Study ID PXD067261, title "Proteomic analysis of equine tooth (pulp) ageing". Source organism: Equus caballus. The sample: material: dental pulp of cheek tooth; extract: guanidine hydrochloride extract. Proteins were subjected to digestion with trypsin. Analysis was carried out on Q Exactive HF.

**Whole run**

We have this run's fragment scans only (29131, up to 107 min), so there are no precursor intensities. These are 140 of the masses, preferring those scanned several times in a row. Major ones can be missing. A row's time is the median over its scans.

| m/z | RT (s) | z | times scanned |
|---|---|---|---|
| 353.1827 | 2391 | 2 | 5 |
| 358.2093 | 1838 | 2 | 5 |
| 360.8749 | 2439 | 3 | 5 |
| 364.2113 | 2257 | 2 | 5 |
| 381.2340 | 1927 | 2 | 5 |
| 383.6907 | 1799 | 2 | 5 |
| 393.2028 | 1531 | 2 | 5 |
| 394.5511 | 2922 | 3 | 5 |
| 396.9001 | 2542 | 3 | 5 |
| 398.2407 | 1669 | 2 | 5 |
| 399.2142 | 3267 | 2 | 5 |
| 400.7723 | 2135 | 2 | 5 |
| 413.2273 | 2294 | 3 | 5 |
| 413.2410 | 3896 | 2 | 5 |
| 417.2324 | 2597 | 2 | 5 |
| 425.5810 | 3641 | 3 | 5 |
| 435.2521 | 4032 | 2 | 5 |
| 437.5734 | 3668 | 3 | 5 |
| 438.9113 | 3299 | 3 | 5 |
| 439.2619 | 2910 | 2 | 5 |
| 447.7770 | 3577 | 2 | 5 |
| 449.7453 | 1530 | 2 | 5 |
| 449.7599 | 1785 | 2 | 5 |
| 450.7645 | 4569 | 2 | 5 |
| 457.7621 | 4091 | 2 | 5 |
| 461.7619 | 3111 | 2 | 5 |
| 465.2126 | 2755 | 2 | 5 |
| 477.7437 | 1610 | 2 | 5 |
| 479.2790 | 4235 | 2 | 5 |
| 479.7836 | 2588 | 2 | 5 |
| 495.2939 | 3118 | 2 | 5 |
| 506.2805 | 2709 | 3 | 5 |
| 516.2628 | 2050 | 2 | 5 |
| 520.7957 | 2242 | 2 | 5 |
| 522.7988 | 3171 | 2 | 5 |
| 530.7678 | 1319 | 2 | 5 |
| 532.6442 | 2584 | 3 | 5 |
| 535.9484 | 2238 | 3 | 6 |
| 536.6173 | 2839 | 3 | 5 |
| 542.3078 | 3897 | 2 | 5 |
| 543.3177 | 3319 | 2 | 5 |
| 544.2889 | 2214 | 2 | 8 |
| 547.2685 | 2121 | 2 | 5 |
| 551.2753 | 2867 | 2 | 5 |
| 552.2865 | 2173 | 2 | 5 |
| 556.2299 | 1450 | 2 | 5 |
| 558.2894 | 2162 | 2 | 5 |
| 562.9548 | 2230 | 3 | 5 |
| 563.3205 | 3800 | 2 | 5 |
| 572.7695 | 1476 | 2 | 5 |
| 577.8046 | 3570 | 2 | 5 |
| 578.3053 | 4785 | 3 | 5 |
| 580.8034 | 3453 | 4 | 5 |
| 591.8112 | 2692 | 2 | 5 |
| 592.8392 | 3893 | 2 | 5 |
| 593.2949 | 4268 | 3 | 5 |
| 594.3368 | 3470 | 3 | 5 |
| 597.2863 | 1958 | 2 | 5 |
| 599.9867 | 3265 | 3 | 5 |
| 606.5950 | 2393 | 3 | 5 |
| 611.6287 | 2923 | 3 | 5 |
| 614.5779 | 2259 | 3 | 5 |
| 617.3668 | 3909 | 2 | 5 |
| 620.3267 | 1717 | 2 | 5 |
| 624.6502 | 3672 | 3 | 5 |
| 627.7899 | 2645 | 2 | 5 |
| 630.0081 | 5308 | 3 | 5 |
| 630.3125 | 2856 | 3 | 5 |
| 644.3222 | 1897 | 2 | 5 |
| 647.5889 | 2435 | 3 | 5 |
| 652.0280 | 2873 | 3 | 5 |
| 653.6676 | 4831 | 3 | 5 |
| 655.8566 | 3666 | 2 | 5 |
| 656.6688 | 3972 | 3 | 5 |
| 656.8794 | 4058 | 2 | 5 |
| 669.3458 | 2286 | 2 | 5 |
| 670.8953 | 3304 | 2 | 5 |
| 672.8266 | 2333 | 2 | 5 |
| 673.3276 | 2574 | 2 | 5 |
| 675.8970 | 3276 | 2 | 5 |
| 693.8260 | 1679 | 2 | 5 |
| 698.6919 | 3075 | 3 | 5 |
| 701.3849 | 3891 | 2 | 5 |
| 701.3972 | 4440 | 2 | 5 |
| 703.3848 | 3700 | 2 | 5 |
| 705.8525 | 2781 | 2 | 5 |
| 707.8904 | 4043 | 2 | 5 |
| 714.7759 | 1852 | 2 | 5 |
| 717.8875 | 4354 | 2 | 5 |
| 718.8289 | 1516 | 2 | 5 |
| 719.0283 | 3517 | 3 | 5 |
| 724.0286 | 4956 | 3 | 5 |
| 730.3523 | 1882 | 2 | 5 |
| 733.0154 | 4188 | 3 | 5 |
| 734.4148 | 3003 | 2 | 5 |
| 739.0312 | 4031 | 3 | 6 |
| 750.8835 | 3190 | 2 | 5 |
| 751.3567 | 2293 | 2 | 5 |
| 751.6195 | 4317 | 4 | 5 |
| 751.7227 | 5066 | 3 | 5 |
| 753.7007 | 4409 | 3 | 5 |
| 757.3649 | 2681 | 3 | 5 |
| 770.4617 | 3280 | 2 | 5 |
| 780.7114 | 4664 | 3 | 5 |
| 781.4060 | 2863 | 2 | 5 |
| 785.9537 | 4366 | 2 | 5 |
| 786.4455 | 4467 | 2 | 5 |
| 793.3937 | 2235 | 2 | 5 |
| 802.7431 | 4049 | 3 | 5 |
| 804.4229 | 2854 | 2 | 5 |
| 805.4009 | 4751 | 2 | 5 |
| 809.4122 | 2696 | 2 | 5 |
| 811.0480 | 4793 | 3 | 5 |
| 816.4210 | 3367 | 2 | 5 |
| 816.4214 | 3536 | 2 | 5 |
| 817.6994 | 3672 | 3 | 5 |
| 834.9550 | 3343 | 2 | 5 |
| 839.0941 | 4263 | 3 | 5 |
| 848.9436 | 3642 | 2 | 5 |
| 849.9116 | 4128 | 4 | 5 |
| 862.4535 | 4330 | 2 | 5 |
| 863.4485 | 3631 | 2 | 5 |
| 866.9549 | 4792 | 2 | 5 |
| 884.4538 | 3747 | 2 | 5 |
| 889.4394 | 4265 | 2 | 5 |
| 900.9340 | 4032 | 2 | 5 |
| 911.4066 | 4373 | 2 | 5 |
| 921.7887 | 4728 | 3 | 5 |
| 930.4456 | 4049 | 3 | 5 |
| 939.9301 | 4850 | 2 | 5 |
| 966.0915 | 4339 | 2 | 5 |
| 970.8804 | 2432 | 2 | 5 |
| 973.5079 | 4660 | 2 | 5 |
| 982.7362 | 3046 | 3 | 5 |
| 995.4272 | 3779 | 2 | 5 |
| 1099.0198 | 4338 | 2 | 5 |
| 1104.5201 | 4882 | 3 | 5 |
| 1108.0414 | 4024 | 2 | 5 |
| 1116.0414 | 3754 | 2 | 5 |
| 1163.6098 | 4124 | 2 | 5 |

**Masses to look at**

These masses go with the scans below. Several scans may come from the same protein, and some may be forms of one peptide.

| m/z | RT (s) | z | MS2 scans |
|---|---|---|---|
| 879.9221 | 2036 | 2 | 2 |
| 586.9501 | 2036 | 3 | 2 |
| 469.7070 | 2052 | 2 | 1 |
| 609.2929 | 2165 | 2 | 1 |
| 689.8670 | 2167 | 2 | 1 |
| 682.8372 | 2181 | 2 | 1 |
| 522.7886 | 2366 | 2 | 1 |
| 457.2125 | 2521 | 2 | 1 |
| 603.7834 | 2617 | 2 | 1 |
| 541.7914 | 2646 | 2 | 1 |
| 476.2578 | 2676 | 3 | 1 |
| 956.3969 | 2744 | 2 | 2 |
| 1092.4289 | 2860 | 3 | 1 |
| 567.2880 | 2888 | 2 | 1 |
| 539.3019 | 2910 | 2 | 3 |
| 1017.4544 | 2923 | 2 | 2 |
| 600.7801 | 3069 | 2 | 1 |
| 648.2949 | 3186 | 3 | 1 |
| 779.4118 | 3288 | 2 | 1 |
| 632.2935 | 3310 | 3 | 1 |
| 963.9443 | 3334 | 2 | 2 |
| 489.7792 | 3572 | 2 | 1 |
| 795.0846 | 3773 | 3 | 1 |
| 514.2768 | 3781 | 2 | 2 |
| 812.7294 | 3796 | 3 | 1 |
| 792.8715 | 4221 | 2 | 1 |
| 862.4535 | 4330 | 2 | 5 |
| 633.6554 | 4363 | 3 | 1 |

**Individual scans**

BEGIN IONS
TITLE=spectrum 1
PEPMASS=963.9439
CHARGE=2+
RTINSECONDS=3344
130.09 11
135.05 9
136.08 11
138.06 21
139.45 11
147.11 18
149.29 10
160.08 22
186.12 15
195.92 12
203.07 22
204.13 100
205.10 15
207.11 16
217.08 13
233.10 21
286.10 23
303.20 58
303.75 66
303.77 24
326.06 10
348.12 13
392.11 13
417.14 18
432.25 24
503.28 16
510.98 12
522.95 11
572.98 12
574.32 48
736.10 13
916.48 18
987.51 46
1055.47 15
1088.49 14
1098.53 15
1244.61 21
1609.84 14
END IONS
Fragment matches:
- y1 +K, 147.11
- y2 +G, 204.13
- y3 +V, 303.20
- y4 +E, 432.25
- y5 +A, 503.28
- y6 +A, 574.32
- y9 +DQV, 916.48
- y10 +A, 987.51
- y12 +EQ, 1244.61
- b2 +MT, 233.10
- b3 +D, 348.12
- y1-NH3, 130.09
- y2-H2O, 186.12
- y11-NH3, 1098.53
- b4-H2O, 417.14
- a2, 205.10
- internal DS, 203.07
- internal TD, 217.08
Proposed sequence: MTDSFTEQADQVAAEVGK - near certain

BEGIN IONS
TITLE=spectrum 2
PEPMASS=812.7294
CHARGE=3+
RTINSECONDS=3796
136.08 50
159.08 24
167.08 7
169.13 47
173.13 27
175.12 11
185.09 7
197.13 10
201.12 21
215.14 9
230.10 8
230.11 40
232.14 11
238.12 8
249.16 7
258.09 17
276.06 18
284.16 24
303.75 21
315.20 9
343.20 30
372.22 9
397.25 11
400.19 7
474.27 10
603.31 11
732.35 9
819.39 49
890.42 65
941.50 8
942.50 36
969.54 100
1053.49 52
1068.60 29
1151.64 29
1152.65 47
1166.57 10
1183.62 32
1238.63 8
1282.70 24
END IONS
Fragment matches:
- y1 +R, 175.12
- y2 +G, 232.14
- y4 +EI, 474.27
- y5 +E, 603.31
- y6 +E, 732.35
- y7 +S, 819.39
- y8 +A, 890.42
- y9 +Y, 1053.49
- y10 +L, 1166.57
- b2 +TV, 201.12
- b9, 942.50
- b3-H2O, 284.16
- b4-H2O, 397.25
- a2, 173.13
- internal TL-H2O, 197.13
- internal TL, 215.14
- internal PC(+57.02)-CO, 230.10
- internal PC(+57.02), 258.09
- internal GNLD, 400.19
- immonium Y, 136.08
Proposed sequence: TVTLQGNLDPC(+57.02)ALYASEEEIGR - near certain
Another precursor seems to contribute: TGAIVDVPVGEELLGR, charge 2, m/z 812.95; its peaks: b2 159.08, b3 230.11, b4 343.20, y9 969.54, y10 1068.60, y12 1282.70

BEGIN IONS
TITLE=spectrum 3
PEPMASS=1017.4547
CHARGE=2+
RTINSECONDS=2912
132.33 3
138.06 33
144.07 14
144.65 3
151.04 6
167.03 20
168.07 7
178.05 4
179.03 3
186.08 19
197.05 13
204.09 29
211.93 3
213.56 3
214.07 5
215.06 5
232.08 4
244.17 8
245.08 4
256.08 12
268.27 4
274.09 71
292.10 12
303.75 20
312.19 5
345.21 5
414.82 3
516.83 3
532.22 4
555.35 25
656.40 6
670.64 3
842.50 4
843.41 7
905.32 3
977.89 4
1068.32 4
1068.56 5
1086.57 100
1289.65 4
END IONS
Fragment matches: -
Proposed sequence: unknown

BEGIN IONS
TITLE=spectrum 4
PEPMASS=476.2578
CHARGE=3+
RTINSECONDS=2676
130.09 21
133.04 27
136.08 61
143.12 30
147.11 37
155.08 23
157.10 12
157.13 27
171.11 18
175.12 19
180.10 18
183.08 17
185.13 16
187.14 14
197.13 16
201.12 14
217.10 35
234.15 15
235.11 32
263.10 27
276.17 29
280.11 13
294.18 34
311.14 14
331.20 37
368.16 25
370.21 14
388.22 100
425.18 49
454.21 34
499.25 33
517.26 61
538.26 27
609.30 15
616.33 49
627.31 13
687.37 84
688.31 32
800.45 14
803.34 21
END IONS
Fragment matches:
- y1 +K, 147.11
- y2 +S, 234.15
- y3 +P, 331.20
- y4 +G, 388.22
- y5 +E, 517.26
- y6 +V, 616.33
- y7 +A, 687.37
- y8 +I, 800.45
- b8, 627.31
- y1-NH3, 130.09
- y3-H2O^2, 157.10
- y4-H2O, 370.21
- y5-H2O, 499.25
- b2-H2O, 183.08
- b4-H2O, 311.14
- b5-H2O, 368.16
- b6-H2O, 425.18
- b7-H2O, 538.26
- b8-H2O, 609.30
- internal GL-CO, 143.12
- internal GP, 155.08
- internal LA-CO, 157.13
- internal GL, 171.11
- internal LA, 185.13
Proposed sequence: EAGAGGLAIAVEGPSK - near certain

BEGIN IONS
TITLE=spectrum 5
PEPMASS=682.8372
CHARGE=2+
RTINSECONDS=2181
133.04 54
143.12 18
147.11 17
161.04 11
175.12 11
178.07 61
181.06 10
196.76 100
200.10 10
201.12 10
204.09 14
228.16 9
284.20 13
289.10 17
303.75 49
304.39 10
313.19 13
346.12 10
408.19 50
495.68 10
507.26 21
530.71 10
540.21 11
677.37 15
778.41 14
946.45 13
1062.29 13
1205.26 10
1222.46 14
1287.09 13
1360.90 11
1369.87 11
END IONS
Fragment matches:
- y1 +K, 147.11
- y3 +C(+57.02)T, 408.19
- y4 +V, 507.26
- y6 +GI, 677.37
- y7 +T, 778.41
- b2 +C(+57.02)Q, 289.10
- b3 +G, 346.12
- a1, 133.04
Proposed sequence: C(+57.02)QGQLTGIVC(+57.02)TK - near certain

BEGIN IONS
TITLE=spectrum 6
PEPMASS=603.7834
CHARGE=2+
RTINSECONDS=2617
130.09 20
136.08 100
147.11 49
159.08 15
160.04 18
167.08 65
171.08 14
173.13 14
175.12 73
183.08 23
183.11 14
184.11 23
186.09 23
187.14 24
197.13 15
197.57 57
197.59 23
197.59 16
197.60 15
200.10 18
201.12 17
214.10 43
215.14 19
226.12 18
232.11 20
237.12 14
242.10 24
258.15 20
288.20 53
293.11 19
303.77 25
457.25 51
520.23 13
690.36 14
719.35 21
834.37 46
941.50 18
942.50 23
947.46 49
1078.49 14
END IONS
Fragment matches:
- y1 +R, 175.12
- y4 +GPQ, 457.25
- y6 +DF, 719.35
- y7 +D, 834.37
- y8 +L, 947.46
- y9 +M, 1078.49
- b2-H2O, 242.10
- a2, 232.11
Proposed sequence: QMLDDFGPQR - near certain

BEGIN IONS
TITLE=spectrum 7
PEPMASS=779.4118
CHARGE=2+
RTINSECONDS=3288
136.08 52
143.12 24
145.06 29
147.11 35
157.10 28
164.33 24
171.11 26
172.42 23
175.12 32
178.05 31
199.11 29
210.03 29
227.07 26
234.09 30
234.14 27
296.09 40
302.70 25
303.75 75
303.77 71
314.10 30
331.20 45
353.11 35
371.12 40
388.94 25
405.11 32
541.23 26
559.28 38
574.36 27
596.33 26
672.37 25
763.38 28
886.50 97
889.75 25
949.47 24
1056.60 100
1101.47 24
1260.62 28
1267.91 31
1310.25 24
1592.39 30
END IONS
Fragment matches:
- y1 +K, 147.11
- y2 +S, 234.14
- y3 +P, 331.20
- y5 +NN, 559.28
- y6 +L, 672.37
- y8 +LT, 886.50
- y10 +GI, 1056.60
- b2-H2O, 227.07
- b3-H2O, 314.10
- b4-H2O, 371.12
- b6-H2O, 541.23
Proposed sequence: EDSGIGILTLNNPSK - near certain

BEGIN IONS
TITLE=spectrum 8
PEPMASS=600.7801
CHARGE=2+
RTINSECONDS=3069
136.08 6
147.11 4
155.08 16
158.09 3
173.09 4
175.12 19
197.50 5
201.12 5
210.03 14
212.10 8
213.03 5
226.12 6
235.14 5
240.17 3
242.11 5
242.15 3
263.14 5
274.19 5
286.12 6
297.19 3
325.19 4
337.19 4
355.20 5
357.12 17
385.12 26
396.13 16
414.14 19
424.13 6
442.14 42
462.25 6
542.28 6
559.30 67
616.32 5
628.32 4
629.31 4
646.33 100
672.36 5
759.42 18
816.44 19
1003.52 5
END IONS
Fragment matches:
- y1 +R, 175.12
- y2 +V, 274.19
- y4 +GM, 462.25
- y5 +P, 559.30
- y6 +S, 646.33
- y7 +L, 759.42
- y8 +G, 816.44
- b4, 385.12
- b5 +G, 442.14
- y1-NH3, 158.09
- y5-NH3, 542.28
- y6-H2O, 628.32
- y6-NH3, 629.31
- b2-H2O, 213.03
- b5-H2O, 424.13
- a4, 357.12
- a5, 414.14
- internal GP, 155.08
- internal LS, 201.12
- internal GPG, 212.10
- internal SGP, 242.11
- internal PGM, 286.12
- internal GPGL, 325.19
- internal PGLS, 355.20
Proposed sequence: C(+39.99)SGPGLSPGMVR - likely

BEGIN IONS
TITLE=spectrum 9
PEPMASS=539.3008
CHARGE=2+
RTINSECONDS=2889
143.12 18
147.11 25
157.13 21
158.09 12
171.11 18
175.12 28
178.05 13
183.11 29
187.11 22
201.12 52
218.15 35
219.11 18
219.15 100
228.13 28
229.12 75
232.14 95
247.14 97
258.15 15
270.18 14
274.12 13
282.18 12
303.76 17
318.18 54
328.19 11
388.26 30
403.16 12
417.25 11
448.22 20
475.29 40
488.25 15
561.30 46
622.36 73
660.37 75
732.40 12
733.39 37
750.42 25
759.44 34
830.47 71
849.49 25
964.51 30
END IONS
Fragment matches:
- y1 +K, 147.11
- y2 +A, 218.15
- y4 +GL, 388.26
- y5 +S, 475.29
- y6 +F, 622.36
- y7 +Q, 750.42
- y8 +V, 849.49
- y9 +D, 964.51
- b2 +LD, 229.12
- b3 +V, 328.19
- y7-H2O, 732.40
- y7-NH3, 733.39
- a2, 201.12
- internal SGL, 258.15
Proposed sequence: LDVQFSGLAK - near certain
Another precursor seems to contribute: VFAVVITDGR, charge 2, m/z 538.81; its peaks: y1 175.12, y2 232.14, b2 247.14, b3 318.18, b4 417.25, y4 448.22, y5 561.30, y6 660.37, y7 759.44, y8 830.47

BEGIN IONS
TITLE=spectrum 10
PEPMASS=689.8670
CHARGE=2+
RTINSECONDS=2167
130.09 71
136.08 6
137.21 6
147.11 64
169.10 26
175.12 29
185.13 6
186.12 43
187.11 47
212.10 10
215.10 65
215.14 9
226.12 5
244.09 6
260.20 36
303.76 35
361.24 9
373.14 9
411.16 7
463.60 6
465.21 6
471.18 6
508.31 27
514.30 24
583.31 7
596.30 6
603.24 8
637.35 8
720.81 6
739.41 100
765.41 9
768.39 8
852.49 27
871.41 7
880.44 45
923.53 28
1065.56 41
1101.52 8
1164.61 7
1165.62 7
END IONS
Fragment matches:
- y1 +K, 147.11
- y2 +I, 260.20
- y3 +T, 361.24
- y4 +F, 508.31
- y5 +E, 637.35
- y6 +Q, 765.41
- y7 +D, 880.44
- y9 +GK, 1065.56
- b2 +VD, 215.10
- b8, 871.41
- y1-NH3, 130.09
- b6-H2O, 596.30
- b10-H2O, 1101.52
- a2, 187.11
- internal GK, 186.12
- internal TI, 215.14
- internal DQ, 244.09
- internal DQE, 373.14
Proposed sequence: VDVGKDQEFTIK - near certain
Another precursor seems to contribute: VNNQALPQPIER, charge 2, m/z 689.88; its peaks: y1 175.12, y4 514.30, y6 739.41, y7 852.49, y8 923.53

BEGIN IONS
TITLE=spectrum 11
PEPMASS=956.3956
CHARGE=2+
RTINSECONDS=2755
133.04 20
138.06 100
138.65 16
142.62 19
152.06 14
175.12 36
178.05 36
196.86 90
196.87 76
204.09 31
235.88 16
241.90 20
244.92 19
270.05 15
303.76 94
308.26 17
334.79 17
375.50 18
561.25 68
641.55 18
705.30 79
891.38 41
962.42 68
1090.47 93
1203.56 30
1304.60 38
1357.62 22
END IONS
Fragment matches:
- y1 +R, 175.12
- y4 +PC(+57.02)E, 561.25
- y6 +GS, 705.30
- y7 +W, 891.38
- y8 +A, 962.42
- y10 +GA, 1090.47
- y11 +L, 1203.56
- y12 +T, 1304.60
- y13-H2O, 1357.62
- immonium C(cam), 133.04
Proposed sequence: SEC(+57.02)C(+57.02)ATLGAAWGSPC(+57.02)ER - near certain

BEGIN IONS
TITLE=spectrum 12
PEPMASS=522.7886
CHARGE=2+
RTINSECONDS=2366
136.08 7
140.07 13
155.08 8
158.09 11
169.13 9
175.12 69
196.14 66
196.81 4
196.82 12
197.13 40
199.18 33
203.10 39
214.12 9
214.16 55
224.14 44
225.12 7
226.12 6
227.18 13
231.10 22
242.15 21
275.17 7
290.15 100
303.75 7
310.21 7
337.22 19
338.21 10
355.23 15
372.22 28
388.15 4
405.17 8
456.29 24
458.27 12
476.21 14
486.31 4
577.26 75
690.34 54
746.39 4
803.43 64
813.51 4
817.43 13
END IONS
Fragment matches:
- y1 +R, 175.12
- y2 +D, 290.15
- y3 +D, 405.17
- y4 +A, 476.21
- y5 +T, 577.26
- y6 +L, 690.34
- y7 +L, 803.43
- b2 +QL, 242.15
- b3 +L, 355.23
- y1-NH3, 158.09
- y3-NH3, 388.15
- b2-H2O, 224.14
- b2-NH3, 225.12
- b3-H2O, 337.22
- b3-NH3, 338.21
- a2, 214.16
- internal LL-CO, 199.18
- internal LL, 227.18
Proposed sequence: QLLLTADDR - near certain

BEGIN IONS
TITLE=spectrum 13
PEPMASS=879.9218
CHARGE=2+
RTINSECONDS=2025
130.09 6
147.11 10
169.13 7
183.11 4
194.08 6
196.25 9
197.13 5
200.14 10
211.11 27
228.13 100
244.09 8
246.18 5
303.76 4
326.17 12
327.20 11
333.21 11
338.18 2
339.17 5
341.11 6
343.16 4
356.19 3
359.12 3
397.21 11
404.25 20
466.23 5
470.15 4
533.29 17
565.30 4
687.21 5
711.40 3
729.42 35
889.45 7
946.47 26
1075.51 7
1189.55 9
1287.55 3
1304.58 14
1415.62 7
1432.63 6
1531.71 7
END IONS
Fragment matches:
- y1 +K, 147.11
- y2 +V, 246.18
- y3 +S, 333.21
- y4 +A, 404.25
- y5 +E, 533.29
- y7 +PV, 729.42
- y8 +C(+57.02), 889.45
- y9 +G, 946.47
- y10 +E, 1075.51
- y11 +N, 1189.55
- y12 +D, 1304.58
- y13 +Q, 1432.63
- y14 +V, 1531.71
- b2 +VQ, 228.13
- b3 +V, 327.20
- y1-NH3, 130.09
- y7-H2O, 711.40
- y12-NH3, 1287.55
- y13-NH3, 1415.62
- b2-NH3, 211.11
- a2, 200.14
- internal PV-CO, 169.13
- internal PV, 197.13
- internal QD, 244.09
- internal PVE, 326.17
- internal DNE-H2O, 341.11
- internal VQD, 343.16
- internal QVQ, 356.19
- internal DNE, 359.12
- internal PVEA, 397.21
Proposed sequence: VQVQDNEGC(+57.02)PVEASVK - near certain

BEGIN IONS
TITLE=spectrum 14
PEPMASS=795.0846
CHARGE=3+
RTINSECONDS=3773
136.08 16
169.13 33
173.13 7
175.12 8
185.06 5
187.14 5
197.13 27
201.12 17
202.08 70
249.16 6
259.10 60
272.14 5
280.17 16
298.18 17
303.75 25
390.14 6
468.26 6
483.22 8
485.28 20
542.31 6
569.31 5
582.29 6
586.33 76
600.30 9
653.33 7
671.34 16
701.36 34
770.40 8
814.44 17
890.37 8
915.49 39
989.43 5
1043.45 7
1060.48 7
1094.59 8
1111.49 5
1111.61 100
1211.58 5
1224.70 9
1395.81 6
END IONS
Fragment matches:
- y1 +R, 175.12
- y4 +PVN, 485.28
- y5 +T, 586.33
- y6 +D, 701.36
- y7 +L, 814.44
- y8 +T, 915.49
- y10 +PV, 1111.61
- y11 +L, 1224.70
- b2 +NS, 202.08
- b3 +G, 259.10
- b4 +M, 390.14
- b10, 890.37
- b11 +V, 989.43
- b12 +A, 1060.48
- y2-NH3, 272.14
- y4-NH3, 468.26
- y5-NH3, 569.31
- y10-NH3, 1094.59
- b2-NH3, 185.06
- b12-NH3, 1043.45
- internal PV-CO, 169.13
- internal VT-CO, 173.13
- internal PV, 197.13
- internal VT, 201.12
- internal PVT-H2O, 280.17
- internal PVT, 298.18
Proposed sequence: NSGMPSGSTAVAVLPVTLDTPVNR - near certain

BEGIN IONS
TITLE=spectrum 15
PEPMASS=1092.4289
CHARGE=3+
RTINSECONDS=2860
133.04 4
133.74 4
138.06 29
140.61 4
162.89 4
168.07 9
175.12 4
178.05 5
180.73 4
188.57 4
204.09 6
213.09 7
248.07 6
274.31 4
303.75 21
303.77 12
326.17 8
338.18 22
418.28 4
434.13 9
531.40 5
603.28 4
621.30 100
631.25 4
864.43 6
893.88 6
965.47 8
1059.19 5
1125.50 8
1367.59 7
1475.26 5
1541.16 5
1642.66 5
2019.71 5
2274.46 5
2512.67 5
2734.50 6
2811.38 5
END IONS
Fragment matches: -
Proposed sequence: not identified

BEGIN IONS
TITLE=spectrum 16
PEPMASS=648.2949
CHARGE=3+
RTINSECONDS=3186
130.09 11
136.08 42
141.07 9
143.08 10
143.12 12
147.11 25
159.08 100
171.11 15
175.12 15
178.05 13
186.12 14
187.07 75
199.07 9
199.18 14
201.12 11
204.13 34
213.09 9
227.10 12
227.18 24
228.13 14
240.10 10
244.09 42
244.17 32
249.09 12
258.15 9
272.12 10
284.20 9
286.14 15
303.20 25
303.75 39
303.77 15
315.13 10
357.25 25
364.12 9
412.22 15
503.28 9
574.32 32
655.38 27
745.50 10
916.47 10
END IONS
Compared with scan 1, this peptide measures about 15.99 Da heavier. The peaks in common include that scan's y1, y2, y3, y5, y6 and y9. Shifted by that mass: that scan's b2 to 249.09, b3 to 364.12.
Fragment matches:
- y1 +K, 147.11
- y2 +G, 204.13
- y3 +V, 303.20
- y5 +AE, 503.28
- y6 +A, 574.32
- y9 +DQV, 916.47
- b2 +M(+15.99)T, 249.09
- b3 +D, 364.12
- y1-NH3, 130.09
- y2-H2O, 186.12
- y7-H2O, 655.38
- internal AAE, 272.12
- internal EVG, 286.14
- internal QAD, 315.13
Proposed sequence: M(+15.99)TDSFTEQADQVAAEVGK - very likely

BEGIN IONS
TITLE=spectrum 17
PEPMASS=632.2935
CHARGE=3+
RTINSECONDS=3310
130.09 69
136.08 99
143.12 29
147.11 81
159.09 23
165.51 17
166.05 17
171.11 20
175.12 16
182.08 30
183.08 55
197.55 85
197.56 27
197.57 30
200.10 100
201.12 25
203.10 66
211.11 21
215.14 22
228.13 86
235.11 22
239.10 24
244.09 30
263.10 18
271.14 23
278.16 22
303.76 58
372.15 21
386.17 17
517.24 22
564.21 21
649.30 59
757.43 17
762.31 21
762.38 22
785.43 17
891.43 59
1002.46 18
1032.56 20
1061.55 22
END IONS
Fragment matches:
- y1 +K, 147.11
- y2 +M, 278.16
- y5 +DQQ, 649.30
- y6 +L, 762.38
- y7 +E, 891.43
- b2 +AQ, 200.10
- b3 +A, 271.14
- b4 +D, 386.17
- b7 +FND, 762.31
- y1-NH3, 130.09
- y4-NH3, 517.24
- y8-NH3, 1002.46
- b2-NH3, 183.08
- internal DQQ, 372.15
Proposed sequence: AQADFNDLQELDQQMK selected as M+1 - near certain

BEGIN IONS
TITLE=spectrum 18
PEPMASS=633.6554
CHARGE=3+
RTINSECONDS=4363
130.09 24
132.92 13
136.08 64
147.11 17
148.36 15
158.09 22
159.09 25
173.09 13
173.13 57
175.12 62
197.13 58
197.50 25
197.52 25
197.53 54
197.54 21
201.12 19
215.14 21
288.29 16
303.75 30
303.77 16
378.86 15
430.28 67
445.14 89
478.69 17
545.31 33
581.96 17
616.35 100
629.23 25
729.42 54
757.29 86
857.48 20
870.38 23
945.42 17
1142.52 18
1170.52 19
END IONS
Fragment matches:
- y1 +R, 175.12
- y4 +LAA, 430.28
- y5 +D, 545.31
- y6 +A, 616.35
- y7 +L, 729.42
- y8 +Q, 857.48
- b5, 629.23
- b6 +Q, 757.29
- b7 +L, 870.38
- b10 +TAQ, 1170.52
- y1-NH3, 158.09
- a10, 1142.52
- internal TA, 173.09
- internal LT-H2O, 197.13
- internal LT, 215.14
Proposed sequence: C(+39.99)DRVDQLTAQLADLAAR - likely

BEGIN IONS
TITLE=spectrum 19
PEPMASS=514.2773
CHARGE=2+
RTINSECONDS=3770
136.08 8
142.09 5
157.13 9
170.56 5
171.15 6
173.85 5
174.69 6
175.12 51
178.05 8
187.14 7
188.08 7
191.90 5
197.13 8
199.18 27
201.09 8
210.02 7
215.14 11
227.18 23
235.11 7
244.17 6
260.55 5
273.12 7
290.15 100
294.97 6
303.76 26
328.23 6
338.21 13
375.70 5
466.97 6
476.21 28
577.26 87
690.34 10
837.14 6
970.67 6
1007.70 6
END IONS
Relative to scan 12, the neutral mass is about 17.02 Da lighter. Shared peaks include that scan's y1, y2, y4, y5 and y6. Shifted by that mass: scan 12's b3 to 338.21.
Fragment matches:
- y1 +R, 175.12
- y2 +D, 290.15
- y4 +AD, 476.21
- y5 +T, 577.26
- y6 +L, 690.34
- b3 +(-17.03)-QLL, 338.21
- y2-NH3, 273.12
- a2, 197.13
- internal LT-CO, 187.14
- internal LL-CO, 199.18
- internal LT, 215.14
- internal LL, 227.18
- internal LLT, 328.23
Proposed sequence: (-17.03)-QLLLTADDR - near certain

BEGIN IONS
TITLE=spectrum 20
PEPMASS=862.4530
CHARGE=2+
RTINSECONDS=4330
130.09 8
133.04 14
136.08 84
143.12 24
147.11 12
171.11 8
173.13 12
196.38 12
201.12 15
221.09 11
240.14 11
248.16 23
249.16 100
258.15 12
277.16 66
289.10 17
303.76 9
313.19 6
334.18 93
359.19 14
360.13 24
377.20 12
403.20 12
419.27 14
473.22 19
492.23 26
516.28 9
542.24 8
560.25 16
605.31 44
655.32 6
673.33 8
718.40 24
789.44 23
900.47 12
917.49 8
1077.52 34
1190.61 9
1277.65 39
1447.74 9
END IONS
Fragment matches:
- y1 +K, 147.11
- y2 +T, 248.16
- y3 +E, 377.20
- y4 +D, 492.23
- y5 +L, 605.31
- y6 +I, 718.40
- y7 +A, 789.44
- y8 +Q, 917.49
- y9 +C(+57.02), 1077.52
- y10 +L, 1190.61
- y11 +S, 1277.65
- y13 +GI, 1447.74
- b2 +LY, 277.16
- b3 +G, 334.18
- y1-NH3, 130.09
- y3-H2O, 359.19
- y8-NH3, 900.47
- b5-H2O, 516.28
- a2, 249.16
- internal GI-CO, 143.12
- internal GI, 171.11
- internal IS-CO, 173.13
- internal IS, 201.12
- internal YG, 221.09
- internal GIS-H2O, 240.14
- internal GIS, 258.15
- internal C(+57.02)Q, 289.10
- internal QAI, 313.19
- internal C(+57.02)QA, 360.13
- internal LC(+57.02)QA, 473.22
- immonium C(cam), 133.04
- immonium Y, 136.08
Proposed sequence: LYGISLC(+57.02)QAILDETK - near certain

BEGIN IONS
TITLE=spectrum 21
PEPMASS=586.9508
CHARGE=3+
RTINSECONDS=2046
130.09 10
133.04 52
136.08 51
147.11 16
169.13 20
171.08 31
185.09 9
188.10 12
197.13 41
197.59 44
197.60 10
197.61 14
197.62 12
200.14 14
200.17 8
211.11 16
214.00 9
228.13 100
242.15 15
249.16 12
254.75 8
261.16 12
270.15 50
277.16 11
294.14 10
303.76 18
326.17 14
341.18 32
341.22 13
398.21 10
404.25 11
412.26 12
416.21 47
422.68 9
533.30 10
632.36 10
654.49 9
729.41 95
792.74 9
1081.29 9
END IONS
Same neutral mass as scan 13, at another charge and at about the same time. Recurring here: that scan's b2, y1, y4, y5 and y7.
Fragment matches:
- y1 +K, 147.11
- y4 +ASV, 404.25
- y5 +E, 533.30
- y6 +V, 632.36
- y7 +P, 729.41
- b2 +VQ, 228.13
- y1-NH3, 130.09
- b2-NH3, 211.11
- a2, 200.14
- internal PVE, 326.17
- immonium C(cam), 133.04
Proposed sequence: VQVQDNEGC(+57.02)PVEASVK - very likely

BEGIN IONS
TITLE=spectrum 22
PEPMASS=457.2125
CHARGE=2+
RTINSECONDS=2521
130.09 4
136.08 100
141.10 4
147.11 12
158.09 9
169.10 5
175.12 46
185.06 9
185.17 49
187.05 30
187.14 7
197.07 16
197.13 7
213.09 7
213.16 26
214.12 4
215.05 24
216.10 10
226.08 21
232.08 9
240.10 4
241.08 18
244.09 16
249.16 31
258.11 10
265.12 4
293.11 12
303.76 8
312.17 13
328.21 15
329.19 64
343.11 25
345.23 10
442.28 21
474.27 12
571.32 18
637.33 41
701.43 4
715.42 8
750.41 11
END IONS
Fragment matches:
- y1 +R, 175.12
- y3 +PG, 329.19
- y4 +L, 442.28
- y5 +E, 571.32
- b2 +C(+57.02)A, 232.08
- b3 +Q(-17.03), 343.11
- y1-NH3, 158.09
- y3-NH3, 312.17
Proposed sequence: C(+57.02)AQ(-17.03)ELPGR - likely

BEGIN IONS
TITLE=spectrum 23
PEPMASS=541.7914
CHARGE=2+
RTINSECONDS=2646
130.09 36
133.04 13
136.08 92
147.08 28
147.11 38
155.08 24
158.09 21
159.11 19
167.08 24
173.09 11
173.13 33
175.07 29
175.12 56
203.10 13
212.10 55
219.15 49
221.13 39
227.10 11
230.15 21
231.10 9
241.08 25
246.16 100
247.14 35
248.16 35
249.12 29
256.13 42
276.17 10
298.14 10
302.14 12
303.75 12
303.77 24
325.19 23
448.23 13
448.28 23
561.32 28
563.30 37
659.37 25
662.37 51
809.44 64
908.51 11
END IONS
Fragment matches:
- y1 +K, 147.11
- y2 +T, 248.16
- y4 +SL, 448.28
- y5 +D, 563.30
- y6 +V, 662.37
- y7 +F, 809.44
- y8 +V, 908.51
- b2 +SS, 175.07
- y1-NH3, 130.09
- y2-H2O, 230.15
- b3-H2O, 256.13
- a2, 147.08
- internal VDS, 302.14
Proposed sequence: SSVFVDSLTK - near certain

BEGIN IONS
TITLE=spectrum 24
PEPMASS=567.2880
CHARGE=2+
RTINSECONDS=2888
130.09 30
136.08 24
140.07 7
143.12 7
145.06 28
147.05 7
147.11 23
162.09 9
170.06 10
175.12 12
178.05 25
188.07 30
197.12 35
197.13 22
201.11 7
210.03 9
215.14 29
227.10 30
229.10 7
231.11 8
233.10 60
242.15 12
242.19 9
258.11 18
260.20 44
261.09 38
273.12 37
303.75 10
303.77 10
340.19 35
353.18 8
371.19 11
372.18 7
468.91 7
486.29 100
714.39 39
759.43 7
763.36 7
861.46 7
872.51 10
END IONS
Fragment matches:
- y1 +K, 147.11
- y2 +L, 260.20
- y4 +PE, 486.29
- y6 +PM, 714.39
- y7 +F, 861.46
- b2 +SG, 145.06
- b3 +Q, 273.12
- y1-NH3, 130.09
- y2-H2O, 242.19
- internal PEL, 340.19
Proposed sequence: SGQFPMPELK - near certain

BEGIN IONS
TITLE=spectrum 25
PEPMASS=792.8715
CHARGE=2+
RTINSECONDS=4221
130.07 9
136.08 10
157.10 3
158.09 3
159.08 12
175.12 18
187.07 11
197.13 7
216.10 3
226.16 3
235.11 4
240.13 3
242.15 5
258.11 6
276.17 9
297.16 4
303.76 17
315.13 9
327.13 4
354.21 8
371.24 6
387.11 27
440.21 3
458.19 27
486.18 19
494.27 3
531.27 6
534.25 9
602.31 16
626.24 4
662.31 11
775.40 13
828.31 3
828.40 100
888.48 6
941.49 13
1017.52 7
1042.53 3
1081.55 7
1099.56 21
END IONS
Fragment matches:
- y1 +R, 175.12
- y3 +PV, 371.24
- y4 +C(+57.02), 531.27
- y5 +A, 602.31
- y7 +PE, 828.40
- y8 +I, 941.49
- y9 +T, 1042.53
- y10 +G, 1099.56
- b3 +C(+39.99)WG, 387.11
- b4 +V, 486.18
- y1-NH3, 158.09
- y3-NH3, 354.21
- y10-H2O, 1081.55
- b6-H2O, 626.24
- a4, 458.19
- internal GV, 157.10
- internal GT, 159.08
- internal PV, 197.13
Proposed sequence: C(+39.99)WGVGTIPEAC(+57.02)PVR - likely

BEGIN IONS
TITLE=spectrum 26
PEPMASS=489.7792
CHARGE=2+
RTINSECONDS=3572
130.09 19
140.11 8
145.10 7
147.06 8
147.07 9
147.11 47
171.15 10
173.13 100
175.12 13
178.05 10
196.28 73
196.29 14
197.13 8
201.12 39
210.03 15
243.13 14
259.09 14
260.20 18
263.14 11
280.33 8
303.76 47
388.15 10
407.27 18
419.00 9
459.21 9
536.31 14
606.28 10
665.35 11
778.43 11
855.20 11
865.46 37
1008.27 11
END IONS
Fragment matches:
- y1 +K, 147.11
- y2 +I, 260.20
- y3 +F, 407.27
- y4 +E, 536.31
- y5 +E, 665.35
- y6 +L, 778.43
- y7 +S, 865.46
- b2 +LS, 201.12
- y1-NH3, 130.09
- a2, 173.13
- internal LE, 243.13
- internal EE, 259.09
- internal SLEE, 459.21
Proposed sequence: LSLEEFIK - near certain

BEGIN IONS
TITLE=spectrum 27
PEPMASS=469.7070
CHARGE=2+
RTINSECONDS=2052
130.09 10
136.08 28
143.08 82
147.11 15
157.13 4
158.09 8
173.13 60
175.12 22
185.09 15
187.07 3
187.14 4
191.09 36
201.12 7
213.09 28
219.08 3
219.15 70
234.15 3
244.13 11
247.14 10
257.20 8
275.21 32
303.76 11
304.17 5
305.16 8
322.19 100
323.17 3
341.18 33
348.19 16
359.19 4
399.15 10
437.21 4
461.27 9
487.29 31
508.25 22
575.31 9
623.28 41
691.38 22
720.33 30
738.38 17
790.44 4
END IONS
Fragment matches:
- y1 +R, 175.12
- y2 +F, 322.19
- y3 +D, 437.21
- y4 +A, 508.25
- y5 +D, 623.28
- y6 +P, 720.33
- b2 +SM, 219.08
- y1-NH3, 158.09
- y2-NH3, 305.16
- a2, 191.09
- internal PDAD, 399.15
Proposed sequence: SMPDADFR - near certain
Another precursor seems to contribute: FVGFPDKK, charge 2, m/z 469.26; its peaks: y1 147.11, b2 247.14, y2 275.21, b3 304.17, y4 487.29, y6 691.38, y7 790.44

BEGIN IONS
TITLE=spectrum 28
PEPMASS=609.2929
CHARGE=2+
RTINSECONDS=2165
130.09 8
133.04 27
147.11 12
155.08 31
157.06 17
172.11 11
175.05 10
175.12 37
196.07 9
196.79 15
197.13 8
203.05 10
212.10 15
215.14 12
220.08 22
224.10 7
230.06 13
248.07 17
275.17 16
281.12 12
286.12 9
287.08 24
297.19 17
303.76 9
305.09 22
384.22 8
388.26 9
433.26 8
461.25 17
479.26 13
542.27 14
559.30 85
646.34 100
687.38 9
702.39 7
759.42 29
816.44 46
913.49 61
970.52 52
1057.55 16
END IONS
Fragment matches:
- y1 +R, 175.12
- y5, 559.30
- y6 +S, 646.34
- y7 +L, 759.42
- y8 +G, 816.44
- y9 +P, 913.49
- y10 +G, 970.52
- y11 +S, 1057.55
- b2 +C(+57.02)S, 248.07
- b3 +G, 305.09
- y5-NH3, 542.27
- b2-H2O, 230.06
- b3-H2O, 287.08
- a1, 133.04
- a2, 220.08
- internal GP, 155.08
- internal GPG, 212.10
- internal PGM, 286.12
Proposed sequence: C(+57.02)SGPGLSPGMVR - near certain
Another precursor seems to contribute: EIVHIQAGQC(+57.02)GNQIGAK, charge 3, m/z 608.31; its peaks: y1 147.11, y3 275.17, y4 388.26, b4 479.26, y7 687.38

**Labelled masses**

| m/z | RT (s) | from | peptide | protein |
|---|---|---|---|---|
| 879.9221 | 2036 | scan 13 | VQVQDNEGC(+57.02)PVEASVK | FLNA |
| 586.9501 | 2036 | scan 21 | VQVQDNEGC(+57.02)PVEASVK | FLNA |
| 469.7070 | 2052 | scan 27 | SMPDADFR | QDPR |
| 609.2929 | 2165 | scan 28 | C(+57.02)SGPGLSPGMVR | FLNA |
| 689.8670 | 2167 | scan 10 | VDVGKDQEFTIK | FLNA |
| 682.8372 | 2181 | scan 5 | C(+57.02)QGQLTGIVC(+57.02)TK | FBN2 |
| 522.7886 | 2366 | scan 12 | QLLLTADDR | ALDOA |
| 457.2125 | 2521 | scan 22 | C(+57.02)AQ(-17.03)ELPGR (uncertain) | FBN2, if the peptide is right |
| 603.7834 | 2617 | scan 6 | QMLDDFGPQR | UROD |
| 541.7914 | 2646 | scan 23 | SSVFVDSLTK | FLNA |
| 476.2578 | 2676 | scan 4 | EAGAGGLAIAVEGPSK | FLNA |
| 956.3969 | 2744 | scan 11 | SEC(+57.02)C(+57.02)ATLGAAWGSPC(+57.02)ER | FBN2 |
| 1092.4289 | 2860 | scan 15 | unlabelled | - |
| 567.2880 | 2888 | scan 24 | SGQFPMPELK | ITGA1 |
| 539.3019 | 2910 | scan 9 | LDVQFSGLAK | FLNA |
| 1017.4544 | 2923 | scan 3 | unlabelled | - |
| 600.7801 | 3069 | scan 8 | C(+39.99)SGPGLSPGMVR (uncertain) | FLNA, if the peptide is right |
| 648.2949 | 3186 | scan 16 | M(+15.99)TDSFTEQADQVAAEVGK | QDPR |
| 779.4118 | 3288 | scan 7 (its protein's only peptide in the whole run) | EDSGIGILTLNNPSK | ECHDC1 (rests on one peptide) |
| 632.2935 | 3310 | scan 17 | AQADFNDLQELDQQMK selected as M+1 | SPTA1 |
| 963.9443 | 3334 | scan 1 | MTDSFTEQADQVAAEVGK | QDPR |
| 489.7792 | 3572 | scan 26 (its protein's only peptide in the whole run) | LSLEEFIK | HPCAL1 (rests on one peptide) |
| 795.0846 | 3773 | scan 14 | NSGMPSGSTAVAVLPVTLDTPVNR | QDPR |
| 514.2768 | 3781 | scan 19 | (-17.03)-QLLLTADDR | ALDOA |
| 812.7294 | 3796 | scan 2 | TVTLQGNLDPC(+57.02)ALYASEEEIGR | UROD |
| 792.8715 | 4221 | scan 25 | C(+39.99)WGVGTIPEAC(+57.02)PVR (uncertain) | FBN2, if the peptide is right |
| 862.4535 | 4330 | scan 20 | LYGISLC(+57.02)QAILDETK | ANXA1 |
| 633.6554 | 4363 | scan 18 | C(+39.99)DRVDQLTAQLADLAAR (uncertain) | VCL, if the peptide is right |

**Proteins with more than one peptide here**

- Scans 1, 14, 16 and 27: 3 peptides of Dihydropteridine reductase (QDPR, A0A9L0RIL5). These scans cover residues 54-71, 149-172 and 174-181 of its 225 residues.
- Scans 2 and 6: 2 peptides of Uroporphyrinogen decarboxylase (UROD, A0A3Q2I0X0). These scans cover residues 390-411 and 415-424 of its 459 residues.
- Scans 4, 9, 10, 13, 21, 23 and 28: 6 peptides of Filamin A (FLNA, F7BH02). These scans cover residues 709-724, 907-916, 983-994, 1453-1464, 2265-2280 and 2531-2540 of its 2647 residues. Scan 8 may belong here too.
- Scans 5 and 11: 2 peptides of Fibrillin-2 (FBN2, F6ZXJ2). These scans cover residues 225-236 and 918-934 of its 2912 residues. Scans 22 and 25 may belong here too.